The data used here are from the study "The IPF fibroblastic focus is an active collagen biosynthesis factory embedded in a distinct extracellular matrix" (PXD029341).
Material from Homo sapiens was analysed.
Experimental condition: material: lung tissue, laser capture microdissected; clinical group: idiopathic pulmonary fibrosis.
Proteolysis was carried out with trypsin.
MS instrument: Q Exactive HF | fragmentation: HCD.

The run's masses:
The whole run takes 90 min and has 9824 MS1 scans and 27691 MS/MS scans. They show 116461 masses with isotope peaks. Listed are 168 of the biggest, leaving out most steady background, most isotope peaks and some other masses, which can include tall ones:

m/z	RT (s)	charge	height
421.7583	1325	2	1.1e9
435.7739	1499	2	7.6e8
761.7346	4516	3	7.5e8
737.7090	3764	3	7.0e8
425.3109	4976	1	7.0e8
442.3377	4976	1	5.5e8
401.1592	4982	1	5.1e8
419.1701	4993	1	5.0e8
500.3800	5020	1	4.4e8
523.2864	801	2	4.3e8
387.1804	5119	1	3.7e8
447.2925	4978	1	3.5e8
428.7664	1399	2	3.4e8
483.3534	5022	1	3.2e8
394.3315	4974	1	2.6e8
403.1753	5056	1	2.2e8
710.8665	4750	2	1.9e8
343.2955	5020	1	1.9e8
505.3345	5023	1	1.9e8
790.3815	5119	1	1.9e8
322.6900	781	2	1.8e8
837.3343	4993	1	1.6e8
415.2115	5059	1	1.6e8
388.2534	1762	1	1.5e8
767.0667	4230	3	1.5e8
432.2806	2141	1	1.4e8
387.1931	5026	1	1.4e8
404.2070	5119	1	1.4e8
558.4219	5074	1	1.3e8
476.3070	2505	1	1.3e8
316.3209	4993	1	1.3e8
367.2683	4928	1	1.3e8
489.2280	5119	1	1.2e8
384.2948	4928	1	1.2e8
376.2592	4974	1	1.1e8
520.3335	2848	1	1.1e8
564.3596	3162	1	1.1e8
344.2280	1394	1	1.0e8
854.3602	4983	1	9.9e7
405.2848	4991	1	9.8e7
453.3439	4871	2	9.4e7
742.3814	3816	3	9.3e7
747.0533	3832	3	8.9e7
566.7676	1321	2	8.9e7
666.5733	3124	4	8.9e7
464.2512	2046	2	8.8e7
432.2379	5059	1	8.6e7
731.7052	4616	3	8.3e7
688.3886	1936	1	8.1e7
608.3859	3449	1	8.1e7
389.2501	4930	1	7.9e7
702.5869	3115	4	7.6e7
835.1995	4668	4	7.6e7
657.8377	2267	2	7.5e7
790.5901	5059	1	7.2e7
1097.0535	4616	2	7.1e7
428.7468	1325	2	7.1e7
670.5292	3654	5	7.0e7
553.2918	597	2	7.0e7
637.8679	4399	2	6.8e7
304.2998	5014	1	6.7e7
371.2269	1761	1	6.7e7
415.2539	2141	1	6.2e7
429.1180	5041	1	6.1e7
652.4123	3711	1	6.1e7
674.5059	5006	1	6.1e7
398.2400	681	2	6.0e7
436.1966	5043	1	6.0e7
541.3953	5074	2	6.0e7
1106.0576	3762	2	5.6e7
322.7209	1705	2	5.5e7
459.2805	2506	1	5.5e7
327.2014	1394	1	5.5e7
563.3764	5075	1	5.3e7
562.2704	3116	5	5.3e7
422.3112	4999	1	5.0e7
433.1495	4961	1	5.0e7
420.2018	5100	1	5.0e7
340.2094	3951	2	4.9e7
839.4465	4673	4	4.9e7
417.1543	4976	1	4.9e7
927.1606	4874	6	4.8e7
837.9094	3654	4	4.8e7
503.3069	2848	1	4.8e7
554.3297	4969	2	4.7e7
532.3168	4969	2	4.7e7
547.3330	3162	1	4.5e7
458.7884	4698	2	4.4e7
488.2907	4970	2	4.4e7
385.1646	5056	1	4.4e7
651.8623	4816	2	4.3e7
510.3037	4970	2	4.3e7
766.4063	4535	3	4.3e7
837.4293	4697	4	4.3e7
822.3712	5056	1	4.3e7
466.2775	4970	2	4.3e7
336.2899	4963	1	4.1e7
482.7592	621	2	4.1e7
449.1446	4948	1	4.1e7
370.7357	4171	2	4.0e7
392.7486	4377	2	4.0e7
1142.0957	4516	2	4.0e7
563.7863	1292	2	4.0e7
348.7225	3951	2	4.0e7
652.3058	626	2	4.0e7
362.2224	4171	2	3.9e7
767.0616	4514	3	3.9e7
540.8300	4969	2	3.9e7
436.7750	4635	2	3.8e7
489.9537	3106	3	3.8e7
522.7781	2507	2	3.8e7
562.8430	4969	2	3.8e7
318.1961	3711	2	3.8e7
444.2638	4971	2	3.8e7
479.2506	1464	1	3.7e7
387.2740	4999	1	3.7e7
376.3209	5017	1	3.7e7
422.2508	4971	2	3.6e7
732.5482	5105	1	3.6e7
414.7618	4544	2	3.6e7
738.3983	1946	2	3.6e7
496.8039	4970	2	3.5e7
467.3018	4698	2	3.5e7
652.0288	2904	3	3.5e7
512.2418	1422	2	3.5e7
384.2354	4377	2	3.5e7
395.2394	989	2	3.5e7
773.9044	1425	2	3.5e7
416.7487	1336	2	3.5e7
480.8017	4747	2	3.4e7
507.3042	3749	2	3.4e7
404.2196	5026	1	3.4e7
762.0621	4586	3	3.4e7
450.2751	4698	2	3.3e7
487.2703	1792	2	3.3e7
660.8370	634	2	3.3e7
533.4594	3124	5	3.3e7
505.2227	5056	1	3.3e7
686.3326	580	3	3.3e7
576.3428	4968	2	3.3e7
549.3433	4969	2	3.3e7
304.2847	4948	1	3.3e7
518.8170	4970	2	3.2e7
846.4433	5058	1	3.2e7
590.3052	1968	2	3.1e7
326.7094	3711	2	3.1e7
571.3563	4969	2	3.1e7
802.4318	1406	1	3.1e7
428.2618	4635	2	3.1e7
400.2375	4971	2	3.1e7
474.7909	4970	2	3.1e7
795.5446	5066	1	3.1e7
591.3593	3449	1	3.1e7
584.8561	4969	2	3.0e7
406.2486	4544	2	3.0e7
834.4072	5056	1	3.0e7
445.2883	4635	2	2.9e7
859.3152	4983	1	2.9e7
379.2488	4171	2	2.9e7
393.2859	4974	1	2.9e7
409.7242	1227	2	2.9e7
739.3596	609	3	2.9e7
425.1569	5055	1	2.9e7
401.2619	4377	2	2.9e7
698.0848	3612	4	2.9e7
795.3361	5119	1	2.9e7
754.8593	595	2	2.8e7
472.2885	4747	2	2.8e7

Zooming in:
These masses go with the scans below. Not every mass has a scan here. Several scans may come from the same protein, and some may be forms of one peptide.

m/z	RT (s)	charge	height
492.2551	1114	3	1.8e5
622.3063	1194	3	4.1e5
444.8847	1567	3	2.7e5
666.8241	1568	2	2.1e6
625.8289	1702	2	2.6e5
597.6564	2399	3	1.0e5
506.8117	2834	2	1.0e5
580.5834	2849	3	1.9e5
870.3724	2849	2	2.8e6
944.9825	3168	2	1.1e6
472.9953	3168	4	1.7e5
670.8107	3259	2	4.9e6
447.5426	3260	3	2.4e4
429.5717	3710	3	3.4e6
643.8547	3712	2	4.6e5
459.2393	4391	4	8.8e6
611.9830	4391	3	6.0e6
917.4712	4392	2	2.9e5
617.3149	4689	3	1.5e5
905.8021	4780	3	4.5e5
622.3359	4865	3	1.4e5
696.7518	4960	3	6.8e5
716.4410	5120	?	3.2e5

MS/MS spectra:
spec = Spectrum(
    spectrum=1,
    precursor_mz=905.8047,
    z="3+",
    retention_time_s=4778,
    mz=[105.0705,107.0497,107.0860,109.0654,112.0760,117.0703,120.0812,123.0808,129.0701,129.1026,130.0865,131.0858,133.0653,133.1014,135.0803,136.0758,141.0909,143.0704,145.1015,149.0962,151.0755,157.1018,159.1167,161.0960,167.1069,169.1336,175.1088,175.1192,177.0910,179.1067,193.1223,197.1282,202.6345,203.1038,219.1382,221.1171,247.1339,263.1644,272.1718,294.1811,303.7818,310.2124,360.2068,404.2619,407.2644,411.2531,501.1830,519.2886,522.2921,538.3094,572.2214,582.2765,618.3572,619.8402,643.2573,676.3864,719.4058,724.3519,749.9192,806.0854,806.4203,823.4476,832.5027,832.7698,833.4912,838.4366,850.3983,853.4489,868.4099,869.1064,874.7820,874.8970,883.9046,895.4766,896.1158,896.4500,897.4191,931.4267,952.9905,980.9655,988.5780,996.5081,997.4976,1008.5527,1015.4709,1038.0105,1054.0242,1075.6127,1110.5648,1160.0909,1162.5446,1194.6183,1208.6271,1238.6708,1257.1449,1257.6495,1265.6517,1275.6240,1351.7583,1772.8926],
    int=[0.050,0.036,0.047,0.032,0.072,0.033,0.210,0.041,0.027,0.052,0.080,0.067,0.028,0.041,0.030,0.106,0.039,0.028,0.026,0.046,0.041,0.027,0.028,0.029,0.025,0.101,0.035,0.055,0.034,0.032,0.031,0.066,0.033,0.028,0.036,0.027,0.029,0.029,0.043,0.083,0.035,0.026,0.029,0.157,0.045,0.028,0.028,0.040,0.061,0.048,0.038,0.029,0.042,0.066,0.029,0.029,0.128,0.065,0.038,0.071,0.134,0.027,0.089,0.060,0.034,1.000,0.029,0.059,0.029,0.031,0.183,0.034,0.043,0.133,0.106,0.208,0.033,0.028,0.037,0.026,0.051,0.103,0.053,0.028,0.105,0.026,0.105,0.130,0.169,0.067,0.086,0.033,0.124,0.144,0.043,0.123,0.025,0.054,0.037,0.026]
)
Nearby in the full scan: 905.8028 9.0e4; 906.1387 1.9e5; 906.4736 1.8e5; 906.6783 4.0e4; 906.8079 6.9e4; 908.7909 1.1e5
Labelled peaks: {"y1": 175.1192, "y3": 404.2619, "y3^2": 202.6345, "y4": 519.2886, "y5": 618.3572, "y6": 719.4058, "y6^2": 360.2068, "y7": 832.5027, "y8": 988.5780, "y9": 1075.6127, "y9^2": 538.3094, "y10": 1238.6708, "y10^2": 619.8402, "y11": 1351.7583, "y11^2": 676.3864, "y12^2": 749.9192, "y13^2": 823.4476, "y15^2": 895.4766, "y16^2": 952.9905, "y17^2": 996.5081, "y18^2": 1054.0242, "y19^2": 1110.5648, "y20^2": 1160.0909, "y21^2": 1208.6271, "y21^3": 806.0854, "y22^2": 1257.1449, "y22^3": 838.4366, "b2": 203.1038, "a2": 175.1088, "int PPV": 294.1811, "int PVL": 310.2124, "int PPVL": 407.2644, "int PPVLD": 522.2921, "imm(F)": 120.0812, "imm(Y)": 136.0758, "y21^3 13C": 806.4203, "y22^2 13C": 1257.6495}
Best match: TTPPVLDSDGSFFLYSRLTVDK[+14.0157]SR
Match confidence: 85%
Lower-ranked matches: other (confidence 15%)
From: Immunoglobulin heavy constant gamma 4 (IGHG4, P01861)

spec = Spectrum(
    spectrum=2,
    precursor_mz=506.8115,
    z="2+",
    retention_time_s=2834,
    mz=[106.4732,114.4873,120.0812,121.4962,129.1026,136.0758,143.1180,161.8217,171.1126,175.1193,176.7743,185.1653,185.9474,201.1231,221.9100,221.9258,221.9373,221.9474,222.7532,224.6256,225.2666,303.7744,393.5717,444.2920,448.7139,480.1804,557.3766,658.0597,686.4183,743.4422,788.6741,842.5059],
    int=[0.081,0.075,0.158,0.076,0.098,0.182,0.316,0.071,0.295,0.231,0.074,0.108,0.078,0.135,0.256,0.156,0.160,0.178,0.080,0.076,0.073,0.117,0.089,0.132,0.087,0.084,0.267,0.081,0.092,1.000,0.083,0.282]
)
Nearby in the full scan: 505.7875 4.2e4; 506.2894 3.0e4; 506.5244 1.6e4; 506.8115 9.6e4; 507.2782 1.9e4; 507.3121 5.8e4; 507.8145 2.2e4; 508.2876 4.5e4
Labelled peaks: {"y1": 175.1193, "y3": 444.2920, "y4": 557.3766, "y5": 686.4183, "y6": 743.4422, "y7": 842.5059, "b2": 171.1126, "a2": 143.1180}
Best match: GLVGEIIK[+27.9949]R
Match confidence: 90%
Lower-ranked matches: none close
From: Nucleoside diphosphate kinase A (NME1, P15531) (or a close relative)

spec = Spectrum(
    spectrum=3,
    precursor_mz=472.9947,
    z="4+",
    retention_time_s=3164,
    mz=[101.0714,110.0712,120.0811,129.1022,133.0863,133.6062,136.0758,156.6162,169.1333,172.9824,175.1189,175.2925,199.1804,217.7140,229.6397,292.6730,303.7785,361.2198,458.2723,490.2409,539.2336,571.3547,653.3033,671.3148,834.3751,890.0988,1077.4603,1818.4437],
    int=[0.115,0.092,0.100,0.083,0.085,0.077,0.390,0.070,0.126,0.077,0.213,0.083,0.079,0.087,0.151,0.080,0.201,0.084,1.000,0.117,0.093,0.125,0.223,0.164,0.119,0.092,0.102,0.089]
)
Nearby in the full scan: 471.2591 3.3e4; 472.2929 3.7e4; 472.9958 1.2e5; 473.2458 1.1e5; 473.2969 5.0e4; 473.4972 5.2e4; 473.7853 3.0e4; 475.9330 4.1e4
Labelled peaks: {"y1": 175.1189, "y3": 361.2198, "y4": 458.2723, "y4^2": 229.6397, "y5": 571.3547, "b5": 671.3148, "b6": 834.3751, "b8": 1077.4603, "b8^2": 539.2336, "b4-H2O": 490.2409, "b5-H2O": 653.3033, "imm(Q)": 101.0714, "imm(H)": 110.0712, "imm(Y)": 136.0758}
Best match: EQHLYYQDQLLPVSR
Match confidence: 99%
Lower-ranked matches: none close
From: Tryptase beta-2 (TPSB2, P20231) (or a close relative)

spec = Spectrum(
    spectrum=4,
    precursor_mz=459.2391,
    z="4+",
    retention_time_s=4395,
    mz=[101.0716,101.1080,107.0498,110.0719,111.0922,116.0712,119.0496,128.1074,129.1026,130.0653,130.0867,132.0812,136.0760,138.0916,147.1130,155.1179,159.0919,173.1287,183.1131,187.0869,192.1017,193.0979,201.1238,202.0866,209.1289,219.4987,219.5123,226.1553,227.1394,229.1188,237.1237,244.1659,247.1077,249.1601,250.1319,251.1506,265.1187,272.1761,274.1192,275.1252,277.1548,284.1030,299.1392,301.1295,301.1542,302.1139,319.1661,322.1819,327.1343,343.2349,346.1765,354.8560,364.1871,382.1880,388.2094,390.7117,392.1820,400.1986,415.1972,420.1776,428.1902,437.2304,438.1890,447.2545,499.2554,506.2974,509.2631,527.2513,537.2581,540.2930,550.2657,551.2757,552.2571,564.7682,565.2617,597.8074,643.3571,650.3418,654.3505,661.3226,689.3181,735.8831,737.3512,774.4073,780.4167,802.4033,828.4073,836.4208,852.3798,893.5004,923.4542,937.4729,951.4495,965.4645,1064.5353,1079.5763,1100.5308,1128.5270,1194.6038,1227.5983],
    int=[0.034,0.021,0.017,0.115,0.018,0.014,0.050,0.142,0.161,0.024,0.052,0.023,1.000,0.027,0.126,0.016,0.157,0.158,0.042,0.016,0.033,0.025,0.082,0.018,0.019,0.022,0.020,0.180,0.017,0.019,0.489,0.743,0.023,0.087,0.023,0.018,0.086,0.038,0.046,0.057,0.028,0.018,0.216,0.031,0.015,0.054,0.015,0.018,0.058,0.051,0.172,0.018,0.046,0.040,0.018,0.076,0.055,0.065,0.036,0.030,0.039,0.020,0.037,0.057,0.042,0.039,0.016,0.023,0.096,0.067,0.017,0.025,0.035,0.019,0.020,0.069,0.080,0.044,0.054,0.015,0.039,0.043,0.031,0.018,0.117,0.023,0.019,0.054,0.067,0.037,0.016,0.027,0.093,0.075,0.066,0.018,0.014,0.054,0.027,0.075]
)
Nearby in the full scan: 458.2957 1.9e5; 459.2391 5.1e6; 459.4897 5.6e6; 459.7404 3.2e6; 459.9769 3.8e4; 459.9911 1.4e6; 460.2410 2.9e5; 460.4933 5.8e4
Labelled peaks: {"y1": 147.1130, "y2": 244.1659, "y3": 343.2349, "y4": 506.2974, "y5": 643.3571, "y5^2": 322.1819, "y6": 780.4167, "y6^2": 390.7117, "y7": 893.5004, "y7^2": 447.2545, "y8": 1079.5763, "y8^2": 540.2930, "y9": 1194.6038, "y9^2": 597.8074, "y10^2": 654.3505, "y11^2": 735.8831, "b2": 201.1238, "b3": 364.1871, "b4": 527.2513, "y1-H2O": 129.1026, "y1-NH3": 130.0867, "y2-H2O": 226.1553, "y2-NH3": 227.1394, "b2-H2O": 183.1131, "b3-H2O": 346.1765, "b6-H2O": 737.3512, "a2": 173.1287, "a4": 499.2554, "int LD": 229.1188, "int TY-CO": 237.1237, "int TY-H2O": 247.1077, "int YL-CO": 249.1601, "int IH": 251.1506, "int TY": 265.1187, "int DW-CO": 274.1192, "int HH": 275.1252, "int YL": 277.1548, "int YY-CO": 299.1392, "int HY": 301.1295, "int DW": 302.1139, "int YY": 327.1343, "int IHH": 388.2094, "int YLD": 392.1820, "int HYV": 400.1986, "int LDW": 415.1972, "int WIH": 437.2304, "int HHY": 438.1890, "int HHYV": 537.2581, "int IHHY": 551.2757, "int DWIH": 552.2571, "imm(K)": 101.1080, "imm(H)": 110.0719, "imm(Y)": 136.0760, "imm(W)": 159.0919}
Best match: VTYYLDWIHHYVPK
Match confidence: 99%
Lower-ranked matches: none close
From: Tryptase beta-2 (TPSB2, P20231) (or a close relative)

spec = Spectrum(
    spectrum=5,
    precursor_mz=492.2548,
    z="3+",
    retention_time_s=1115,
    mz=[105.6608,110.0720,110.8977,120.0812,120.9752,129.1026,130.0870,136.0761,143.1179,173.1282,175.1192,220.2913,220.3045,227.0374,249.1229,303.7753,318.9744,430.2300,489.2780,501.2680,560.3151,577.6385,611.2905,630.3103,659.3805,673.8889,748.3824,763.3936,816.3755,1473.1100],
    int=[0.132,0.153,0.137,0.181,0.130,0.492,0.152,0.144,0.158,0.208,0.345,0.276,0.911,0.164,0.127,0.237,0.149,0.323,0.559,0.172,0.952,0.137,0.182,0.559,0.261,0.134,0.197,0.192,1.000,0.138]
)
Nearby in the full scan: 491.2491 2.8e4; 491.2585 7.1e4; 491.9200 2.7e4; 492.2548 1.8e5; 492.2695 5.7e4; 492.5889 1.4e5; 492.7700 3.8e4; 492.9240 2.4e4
Labelled peaks: none made
Best match: not identified

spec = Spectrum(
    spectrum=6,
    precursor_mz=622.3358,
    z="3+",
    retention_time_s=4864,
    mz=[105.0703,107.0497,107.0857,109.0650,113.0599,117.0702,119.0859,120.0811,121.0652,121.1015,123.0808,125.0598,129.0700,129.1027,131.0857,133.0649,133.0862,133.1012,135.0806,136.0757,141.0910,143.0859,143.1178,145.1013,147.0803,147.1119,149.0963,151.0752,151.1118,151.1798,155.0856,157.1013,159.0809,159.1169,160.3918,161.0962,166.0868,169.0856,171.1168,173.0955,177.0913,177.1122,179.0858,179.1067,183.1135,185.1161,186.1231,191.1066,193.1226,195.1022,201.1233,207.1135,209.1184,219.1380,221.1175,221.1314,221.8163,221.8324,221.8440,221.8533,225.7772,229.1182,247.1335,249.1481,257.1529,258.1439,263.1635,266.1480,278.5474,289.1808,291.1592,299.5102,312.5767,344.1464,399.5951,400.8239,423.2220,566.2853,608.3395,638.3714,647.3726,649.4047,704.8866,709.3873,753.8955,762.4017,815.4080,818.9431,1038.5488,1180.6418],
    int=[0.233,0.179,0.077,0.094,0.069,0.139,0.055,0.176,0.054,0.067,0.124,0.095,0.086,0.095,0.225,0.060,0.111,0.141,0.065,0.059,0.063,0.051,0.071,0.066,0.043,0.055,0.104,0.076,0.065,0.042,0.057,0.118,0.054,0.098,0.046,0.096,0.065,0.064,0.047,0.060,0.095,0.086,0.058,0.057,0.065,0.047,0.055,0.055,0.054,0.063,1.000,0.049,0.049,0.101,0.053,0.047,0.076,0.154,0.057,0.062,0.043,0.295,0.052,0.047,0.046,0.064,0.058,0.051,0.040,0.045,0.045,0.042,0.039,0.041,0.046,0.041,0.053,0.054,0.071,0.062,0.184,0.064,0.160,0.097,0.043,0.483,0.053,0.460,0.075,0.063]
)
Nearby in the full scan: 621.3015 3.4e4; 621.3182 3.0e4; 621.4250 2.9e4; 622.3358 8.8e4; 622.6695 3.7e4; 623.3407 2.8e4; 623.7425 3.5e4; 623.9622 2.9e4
Labelled peaks: {"y1": 147.1119, "y3": 423.2220, "y5": 608.3395, "y6": 709.3873, "y9": 1038.5488, "y11^2": 647.3726, "y12^2": 704.8866, "y13^2": 762.4017, "y14^2": 818.9431, "b2": 229.1182, "y1-H2O": 129.1027, "y2-H2O": 258.1439, "y11-H2O^2": 638.3714, "a2": 201.1233, "int LDD": 344.1464, "imm(F)": 120.0811}
Best match: DLLDDLK[+14.0157]SELTGKFEK
Match confidence: 85%
Lower-ranked matches: other (confidence 15%)
From: Annexin A5 (ANXA5, P08758)

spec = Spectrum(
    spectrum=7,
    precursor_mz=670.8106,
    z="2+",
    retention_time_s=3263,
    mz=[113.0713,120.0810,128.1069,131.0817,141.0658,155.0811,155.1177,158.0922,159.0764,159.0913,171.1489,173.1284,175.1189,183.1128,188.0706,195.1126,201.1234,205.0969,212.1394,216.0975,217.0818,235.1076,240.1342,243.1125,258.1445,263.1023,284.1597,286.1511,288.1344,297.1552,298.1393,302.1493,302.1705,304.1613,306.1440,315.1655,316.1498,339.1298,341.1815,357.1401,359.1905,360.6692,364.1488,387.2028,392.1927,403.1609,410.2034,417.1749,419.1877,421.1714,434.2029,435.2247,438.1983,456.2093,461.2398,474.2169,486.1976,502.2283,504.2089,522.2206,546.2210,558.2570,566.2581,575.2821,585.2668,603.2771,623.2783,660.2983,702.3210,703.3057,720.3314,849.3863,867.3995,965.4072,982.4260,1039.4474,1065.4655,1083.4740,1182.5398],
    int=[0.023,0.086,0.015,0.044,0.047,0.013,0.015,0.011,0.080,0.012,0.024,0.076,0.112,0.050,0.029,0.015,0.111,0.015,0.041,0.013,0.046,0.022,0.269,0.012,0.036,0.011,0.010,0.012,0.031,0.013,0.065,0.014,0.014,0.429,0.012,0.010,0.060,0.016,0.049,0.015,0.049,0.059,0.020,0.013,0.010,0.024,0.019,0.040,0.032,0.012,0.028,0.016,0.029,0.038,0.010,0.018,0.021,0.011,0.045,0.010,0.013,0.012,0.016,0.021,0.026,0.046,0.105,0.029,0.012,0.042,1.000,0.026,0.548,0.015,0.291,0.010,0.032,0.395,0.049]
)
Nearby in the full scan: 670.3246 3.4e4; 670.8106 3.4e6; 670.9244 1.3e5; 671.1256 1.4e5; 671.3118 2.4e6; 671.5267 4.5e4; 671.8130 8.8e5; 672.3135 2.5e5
Labelled peaks: {"y1": 175.1189, "y2": 304.1613, "y3": 419.1877, "y4": 566.2581, "y5": 623.2783, "y6": 720.3314, "y6^2": 360.6692, "y7": 867.3995, "y7^2": 434.2029, "y8": 982.4260, "y9": 1083.4740, "y10": 1182.5398, "b2": 159.0764, "b3": 258.1445, "b4": 359.1905, "b5": 474.2169, "y1-NH3": 158.0922, "y2-H2O": 286.1511, "y6-H2O": 702.3210, "y6-NH3": 703.3057, "y7-H2O": 849.3863, "y8-NH3": 965.4072, "y9-H2O": 1065.4655, "b2-H2O": 141.0658, "b3-H2O": 240.1342, "b4-H2O": 341.1815, "b5-H2O": 456.2093, "b6-H2O": 603.2771, "a2": 131.0817, "int PG": 155.0811, "int TV-CO": 173.1284, "int TV-H2O": 183.1128, "int TV": 201.1234, "int GF": 205.0969, "int TD": 217.0818, "int DF-CO": 235.1076, "int DF": 263.1023, "int TVT-H2O": 284.1597, "int VTD-H2O": 298.1393, "int FPG": 302.1493, "int TVT": 302.1705, "int VTD": 316.1498, "int TDF": 364.1488, "int DFPG": 417.1749, "int PGFDE": 546.2210, "imm(F)": 120.0810}
Best match: GTVTDFPGFDER
Match confidence: 99%
Lower-ranked matches: none close
From: Annexin A5 (ANXA5, P08758)

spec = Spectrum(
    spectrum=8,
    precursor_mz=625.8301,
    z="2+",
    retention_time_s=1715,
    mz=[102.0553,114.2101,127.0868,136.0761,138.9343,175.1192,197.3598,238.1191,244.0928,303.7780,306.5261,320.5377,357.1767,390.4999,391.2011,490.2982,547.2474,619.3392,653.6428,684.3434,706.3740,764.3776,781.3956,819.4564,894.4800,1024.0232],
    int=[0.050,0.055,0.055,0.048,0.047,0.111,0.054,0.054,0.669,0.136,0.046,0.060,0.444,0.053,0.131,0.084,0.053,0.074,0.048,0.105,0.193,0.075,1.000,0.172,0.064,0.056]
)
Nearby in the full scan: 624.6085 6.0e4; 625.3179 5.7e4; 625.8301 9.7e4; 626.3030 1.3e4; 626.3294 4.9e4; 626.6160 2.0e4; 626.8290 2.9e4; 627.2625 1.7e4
Labelled peaks: {"y1": 175.1192, "y6": 684.3434, "y7": 781.3956, "y7^2": 391.2011, "y8": 894.4800, "b2": 244.0928, "b3": 357.1767}
Best match: DQLLPPSPNNR
Match confidence: 99%
Lower-ranked matches: none close
From: Collagen alpha-1(VI) chain (COL6A1, P12109)

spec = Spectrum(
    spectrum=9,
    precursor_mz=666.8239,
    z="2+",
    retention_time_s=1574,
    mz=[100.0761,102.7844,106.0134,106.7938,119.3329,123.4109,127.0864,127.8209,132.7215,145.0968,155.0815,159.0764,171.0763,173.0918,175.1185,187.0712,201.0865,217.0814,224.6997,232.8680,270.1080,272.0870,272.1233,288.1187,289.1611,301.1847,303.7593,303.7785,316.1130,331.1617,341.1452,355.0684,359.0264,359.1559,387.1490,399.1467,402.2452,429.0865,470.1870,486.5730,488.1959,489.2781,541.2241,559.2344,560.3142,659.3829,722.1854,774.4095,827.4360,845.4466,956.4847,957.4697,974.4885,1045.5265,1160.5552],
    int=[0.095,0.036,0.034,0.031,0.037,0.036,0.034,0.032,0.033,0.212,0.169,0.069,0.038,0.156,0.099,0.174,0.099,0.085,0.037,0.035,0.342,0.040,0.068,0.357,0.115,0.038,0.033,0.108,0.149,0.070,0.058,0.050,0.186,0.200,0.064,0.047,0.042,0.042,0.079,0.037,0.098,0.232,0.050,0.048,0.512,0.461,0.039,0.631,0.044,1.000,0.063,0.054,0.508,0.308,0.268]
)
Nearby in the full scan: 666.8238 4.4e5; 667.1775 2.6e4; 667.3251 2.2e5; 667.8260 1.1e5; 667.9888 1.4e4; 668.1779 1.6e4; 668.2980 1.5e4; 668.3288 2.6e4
Labelled peaks: {"y1": 175.1185, "y2": 289.1611, "y3": 402.2452, "y4": 489.2781, "y5": 560.3142, "y6": 659.3829, "y7": 774.4095, "y8": 845.4466, "y9": 974.4885, "y10": 1045.5265, "y11": 1160.5552, "b2": 173.0918, "b3": 288.1187, "b4": 359.1559, "b5": 488.1959, "b6": 559.2344, "y8-H2O": 827.4360, "y9-H2O": 956.4847, "y9-NH3": 957.4697, "b2-H2O": 155.0815, "b3-H2O": 270.1080, "b4-H2O": 341.1452, "b5-H2O": 470.1870, "b6-H2O": 541.2241, "a2": 145.0968, "a4": 331.1617, "int AS": 159.0764, "int DA": 187.0712, "int AE": 201.0865, "int TD": 217.0814, "int AEA": 272.1233, "int DAE": 316.1130, "int DAEA": 387.1490}
Best match: ATDAEADVASLNR
Match confidence: 99%
Lower-ranked matches: none close
From: Tropomyosin beta chain (TPM2, P07951) (or a close relative)

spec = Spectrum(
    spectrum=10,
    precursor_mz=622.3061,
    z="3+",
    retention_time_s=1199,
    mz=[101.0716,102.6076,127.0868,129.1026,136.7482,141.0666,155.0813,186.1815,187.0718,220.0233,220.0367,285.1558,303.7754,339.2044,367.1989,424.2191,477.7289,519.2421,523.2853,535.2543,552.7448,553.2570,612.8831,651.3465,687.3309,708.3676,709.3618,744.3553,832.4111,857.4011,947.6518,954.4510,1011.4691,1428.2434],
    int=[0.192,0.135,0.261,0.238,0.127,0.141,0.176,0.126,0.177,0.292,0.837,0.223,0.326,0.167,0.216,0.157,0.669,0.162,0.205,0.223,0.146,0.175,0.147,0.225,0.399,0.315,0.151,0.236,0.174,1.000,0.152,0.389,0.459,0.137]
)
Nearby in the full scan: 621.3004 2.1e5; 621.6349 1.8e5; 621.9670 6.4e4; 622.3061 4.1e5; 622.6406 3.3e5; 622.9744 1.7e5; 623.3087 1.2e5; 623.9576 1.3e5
Labelled peaks: none made
Best match: none found

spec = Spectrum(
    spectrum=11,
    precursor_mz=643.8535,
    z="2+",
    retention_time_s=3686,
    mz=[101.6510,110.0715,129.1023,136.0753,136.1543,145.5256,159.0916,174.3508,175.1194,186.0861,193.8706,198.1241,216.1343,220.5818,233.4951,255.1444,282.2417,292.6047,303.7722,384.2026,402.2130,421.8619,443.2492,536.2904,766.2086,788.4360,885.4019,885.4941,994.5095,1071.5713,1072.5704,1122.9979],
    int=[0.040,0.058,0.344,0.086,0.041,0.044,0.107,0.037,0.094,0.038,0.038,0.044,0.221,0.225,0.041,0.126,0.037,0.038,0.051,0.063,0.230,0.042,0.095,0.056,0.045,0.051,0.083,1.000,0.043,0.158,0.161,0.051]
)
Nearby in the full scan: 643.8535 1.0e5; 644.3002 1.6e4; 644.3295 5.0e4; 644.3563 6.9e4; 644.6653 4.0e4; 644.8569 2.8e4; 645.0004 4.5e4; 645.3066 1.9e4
Labelled peaks: {"y1": 175.1194, "y6": 788.4360, "y7": 885.4941, "y7^2": 443.2492, "y8": 1071.5713, "y8^2": 536.2904, "b2": 216.1343, "b3": 402.2130, "b2-H2O": 198.1241, "b3-H2O": 384.2026, "imm(W)": 159.0916, "y8 13C": 1072.5704}
Best match: SKWPWQVSLR
Match confidence: 90%
Lower-ranked matches: none close
From: Tryptase beta-2 (TPSB2, P20231) (or a close relative)

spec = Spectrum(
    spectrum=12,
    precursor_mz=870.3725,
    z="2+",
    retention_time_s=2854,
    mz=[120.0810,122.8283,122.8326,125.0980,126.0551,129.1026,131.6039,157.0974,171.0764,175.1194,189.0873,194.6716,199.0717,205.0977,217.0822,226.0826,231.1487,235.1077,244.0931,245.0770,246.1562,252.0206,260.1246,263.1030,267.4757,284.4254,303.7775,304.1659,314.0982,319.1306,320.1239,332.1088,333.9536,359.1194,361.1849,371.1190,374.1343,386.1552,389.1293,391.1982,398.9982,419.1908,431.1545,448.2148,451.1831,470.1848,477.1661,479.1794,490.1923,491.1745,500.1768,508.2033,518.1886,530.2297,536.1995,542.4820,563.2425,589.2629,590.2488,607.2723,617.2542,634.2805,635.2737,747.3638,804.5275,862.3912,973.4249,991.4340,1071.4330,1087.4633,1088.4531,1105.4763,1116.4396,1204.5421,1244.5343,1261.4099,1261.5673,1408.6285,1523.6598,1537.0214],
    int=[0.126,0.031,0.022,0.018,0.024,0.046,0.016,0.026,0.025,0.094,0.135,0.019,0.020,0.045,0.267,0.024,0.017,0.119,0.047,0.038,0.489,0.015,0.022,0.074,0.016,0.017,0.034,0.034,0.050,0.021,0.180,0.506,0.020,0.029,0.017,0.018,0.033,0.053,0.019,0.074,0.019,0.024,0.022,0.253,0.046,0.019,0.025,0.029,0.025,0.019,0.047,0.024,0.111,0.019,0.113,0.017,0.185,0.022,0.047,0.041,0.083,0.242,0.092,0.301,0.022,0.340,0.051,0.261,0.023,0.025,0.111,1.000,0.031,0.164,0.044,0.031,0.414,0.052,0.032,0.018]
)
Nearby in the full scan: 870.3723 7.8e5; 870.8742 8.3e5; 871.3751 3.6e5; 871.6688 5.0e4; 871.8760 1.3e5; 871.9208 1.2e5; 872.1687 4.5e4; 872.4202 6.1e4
Labelled peaks: {"y1": 175.1194, "y2": 246.1562, "y3": 361.1849, "y4": 448.2148, "y5": 563.2425, "y6": 634.2805, "y7": 747.3638, "y8": 862.3912, "y9": 991.4340, "y10": 1105.4763, "y11": 1204.5421, "y12": 1261.5673, "y13": 1408.6285, "y14": 1523.6598, "b2": 217.0822, "b3": 332.1088, "b4": 479.1794, "b5": 536.1995, "b6": 635.2737, "y9-H2O": 973.4249, "y10-H2O": 1087.4633, "y12-NH3": 1244.5343, "b2-H2O": 199.0717, "b3-H2O": 314.0982, "b5-H2O": 518.1886, "b6-H2O": 617.2542, "b10-H2O": 1088.4531, "a2": 189.0873, "a4": 451.1831, "a5": 508.2033, "a6": 607.2723, "int GV-CO": 129.1026, "int GV": 157.0974, "int FG": 205.0977, "int NE-H2O": 226.0826, "int DF-CO": 235.1077, "int NE": 244.0931, "int ED": 245.0770, "int DF": 263.1030, "int FGV": 304.1659, "int DFG": 320.1239, "int NED": 359.1194, "int ADSD": 389.1293, "int DFGV": 419.1908, "imm(F)": 120.0810}
Best match: SEDFGVNEDLADSDAR
Match confidence: 99%
Lower-ranked matches: none close
From: Annexin A1 (ANXA1, P04083)

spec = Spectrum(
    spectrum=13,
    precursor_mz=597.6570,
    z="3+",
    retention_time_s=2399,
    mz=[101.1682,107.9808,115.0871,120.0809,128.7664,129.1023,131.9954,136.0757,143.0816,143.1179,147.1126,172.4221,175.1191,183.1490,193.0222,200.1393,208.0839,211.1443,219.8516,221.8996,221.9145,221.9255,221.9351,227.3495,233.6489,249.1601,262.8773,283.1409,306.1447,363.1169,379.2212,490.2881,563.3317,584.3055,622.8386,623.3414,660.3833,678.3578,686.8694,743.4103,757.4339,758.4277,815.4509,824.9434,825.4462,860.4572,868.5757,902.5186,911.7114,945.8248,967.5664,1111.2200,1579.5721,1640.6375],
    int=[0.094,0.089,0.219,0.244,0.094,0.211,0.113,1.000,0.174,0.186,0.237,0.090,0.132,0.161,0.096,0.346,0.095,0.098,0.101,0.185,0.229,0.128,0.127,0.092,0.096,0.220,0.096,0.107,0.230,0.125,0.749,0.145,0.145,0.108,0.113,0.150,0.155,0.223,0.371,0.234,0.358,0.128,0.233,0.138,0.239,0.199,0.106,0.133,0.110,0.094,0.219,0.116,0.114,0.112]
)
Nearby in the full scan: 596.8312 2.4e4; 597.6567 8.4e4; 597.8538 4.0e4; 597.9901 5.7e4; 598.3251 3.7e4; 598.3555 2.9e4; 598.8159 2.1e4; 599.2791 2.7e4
Labelled peaks: {"y1": 147.1126, "y4": 490.2881, "y7": 815.4509, "y11^2": 622.8386, "y12^2": 686.8694, "y13^2": 743.4103, "y14^2": 824.9434, "y15^2": 860.4572, "b2": 143.0816, "b3": 306.1447, "y1-H2O": 129.1023, "y12-NH3^2": 678.3578, "a2": 115.0871, "imm(Y)": 136.0757, "y11^2 13C": 623.3414, "y14^2 13C": 825.4462}
Best match: AAYLQETGK[+14.0157]PLDETLK
Match confidence: 75%
Lower-ranked matches: AAYLQE[+14.0157]TGKPLDETLK (confidence 15%)
Too few site-determining ions to place the modification firmly.
From: Annexin A1 (ANXA1, P04083)

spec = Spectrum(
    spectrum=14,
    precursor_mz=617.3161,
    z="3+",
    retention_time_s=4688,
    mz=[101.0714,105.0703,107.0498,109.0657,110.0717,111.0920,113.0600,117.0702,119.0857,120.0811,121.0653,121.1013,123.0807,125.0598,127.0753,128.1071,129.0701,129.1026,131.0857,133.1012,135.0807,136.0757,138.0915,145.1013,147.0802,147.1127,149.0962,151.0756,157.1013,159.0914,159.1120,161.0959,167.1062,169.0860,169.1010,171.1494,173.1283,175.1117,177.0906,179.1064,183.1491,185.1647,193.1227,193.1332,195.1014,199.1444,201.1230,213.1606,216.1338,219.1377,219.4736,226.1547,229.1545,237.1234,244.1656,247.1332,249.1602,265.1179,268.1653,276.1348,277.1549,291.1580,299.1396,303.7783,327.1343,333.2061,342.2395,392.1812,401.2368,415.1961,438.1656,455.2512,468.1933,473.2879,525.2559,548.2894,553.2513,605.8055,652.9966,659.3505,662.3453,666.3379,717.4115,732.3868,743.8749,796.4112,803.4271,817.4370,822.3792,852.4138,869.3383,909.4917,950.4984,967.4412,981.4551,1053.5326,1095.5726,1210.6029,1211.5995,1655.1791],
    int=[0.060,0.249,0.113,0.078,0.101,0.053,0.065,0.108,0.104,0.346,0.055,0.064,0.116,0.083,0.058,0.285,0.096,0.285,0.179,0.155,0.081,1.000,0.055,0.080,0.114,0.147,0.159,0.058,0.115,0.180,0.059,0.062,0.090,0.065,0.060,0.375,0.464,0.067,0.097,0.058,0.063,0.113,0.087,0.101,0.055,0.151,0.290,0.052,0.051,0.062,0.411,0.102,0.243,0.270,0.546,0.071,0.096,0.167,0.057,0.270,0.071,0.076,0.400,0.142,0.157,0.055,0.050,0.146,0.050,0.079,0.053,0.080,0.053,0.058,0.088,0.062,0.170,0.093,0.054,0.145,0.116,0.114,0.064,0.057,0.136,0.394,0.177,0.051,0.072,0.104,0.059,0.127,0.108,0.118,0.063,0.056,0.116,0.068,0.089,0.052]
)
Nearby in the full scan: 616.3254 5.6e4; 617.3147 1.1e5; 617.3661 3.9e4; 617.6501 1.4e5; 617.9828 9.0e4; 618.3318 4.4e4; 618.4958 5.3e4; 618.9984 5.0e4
Against scan 4, this peptide measures about 16.00 Da heavier. Shared peaks include scan 4's b2, y1 and y2. Shifted by that mass, divided by the ion's charge: that scan's y5 to 659.3505, y6 to 796.4112, y7 to 909.4917, y7^2 to 455.2512, y8 to 1095.5726.
Labelled peaks: {"y1": 147.1127, "y2": 244.1656, "y5": 659.3505, "y6": 796.4112, "y7": 909.4917, "y7^2": 455.2512, "y8": 1095.5726, "y8^2": 548.2894, "y9": 1210.6029, "y9^2": 605.8055, "y10^2": 662.3453, "y11^2": 743.8749, "b2": 201.1230, "b13^2": 852.4138, "y1-H2O": 129.1026, "y2-H2O": 226.1547, "a2": 173.1283, "int YLD": 392.1812, "int LDW": 415.1961, "int HH[+15.9949]YV": 553.2513, "imm(H)": 110.0717, "imm(Y)": 136.0757, "imm(W)": 159.0914, "y9 13C": 1211.5995}
Best match: VTYYLDWIHH[+15.9949]YVPK
Match confidence: 70%
Lower-ranked matches: other (confidence 30%)
From: Tryptase beta-2 (TPSB2, P20231) (or a close relative), if the peptide is right

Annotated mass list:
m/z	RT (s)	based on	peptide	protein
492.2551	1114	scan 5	unlabelled	-
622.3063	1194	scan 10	unlabelled	-
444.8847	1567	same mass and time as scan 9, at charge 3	ATDAEADVASLNR	TPM2 (or a close relative)
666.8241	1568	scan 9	ATDAEADVASLNR	TPM2 (or a close relative)
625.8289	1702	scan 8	DQLLPPSPNNR	COL6A1
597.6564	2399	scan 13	AAYLQETGK[+14.0157]PLDETLK (site uncertain)	ANXA1
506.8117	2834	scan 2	GLVGEIIK[+27.9949]R	NME1 (or a close relative)
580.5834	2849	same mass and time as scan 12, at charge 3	SEDFGVNEDLADSDAR	ANXA1
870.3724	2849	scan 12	SEDFGVNEDLADSDAR	ANXA1
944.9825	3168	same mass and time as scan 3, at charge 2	EQHLYYQDQLLPVSR	TPSB2 (or a close relative)
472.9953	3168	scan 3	EQHLYYQDQLLPVSR	TPSB2 (or a close relative)
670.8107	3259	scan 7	GTVTDFPGFDER	ANXA5
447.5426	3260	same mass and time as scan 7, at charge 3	GTVTDFPGFDER	ANXA5
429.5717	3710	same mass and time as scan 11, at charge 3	SKWPWQVSLR	TPSB2 (or a close relative)
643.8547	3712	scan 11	SKWPWQVSLR	TPSB2 (or a close relative)
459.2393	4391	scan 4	VTYYLDWIHHYVPK	TPSB2 (or a close relative)
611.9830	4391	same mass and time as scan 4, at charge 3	VTYYLDWIHHYVPK	TPSB2 (or a close relative)
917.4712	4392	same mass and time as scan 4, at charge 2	VTYYLDWIHHYVPK	TPSB2 (or a close relative)
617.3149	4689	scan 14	VTYYLDWIHH[+15.9949]YVPK (uncertain)	TPSB2 (or a close relative), if the peptide is right
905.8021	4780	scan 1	TTPPVLDSDGSFFLYSRLTVDK[+14.0157]SR	IGHG4
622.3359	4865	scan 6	DLLDDLK[+14.0157]SELTGKFEK	ANXA5
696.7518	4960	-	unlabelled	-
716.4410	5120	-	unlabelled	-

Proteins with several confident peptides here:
- Scans 3, 4 and 11: 3 peptides of Tryptase beta-2 (TPSB2, P20231). These scans cover residues 40-49, 92-106 and 260-273 of its 275 residues. Each could also come from a close relative. Scan 14 may belong here too.
- Scans 6 and 7: 2 peptides of Annexin A5 (ANXA5, P08758). These scans cover residues 7-18 and 64-79 of its 320 residues.
- Scans 12 and 13: 2 peptides of Annexin A1 (ANXA1, P04083). These scans cover residues 82-97 and 189-204 of its 346 residues.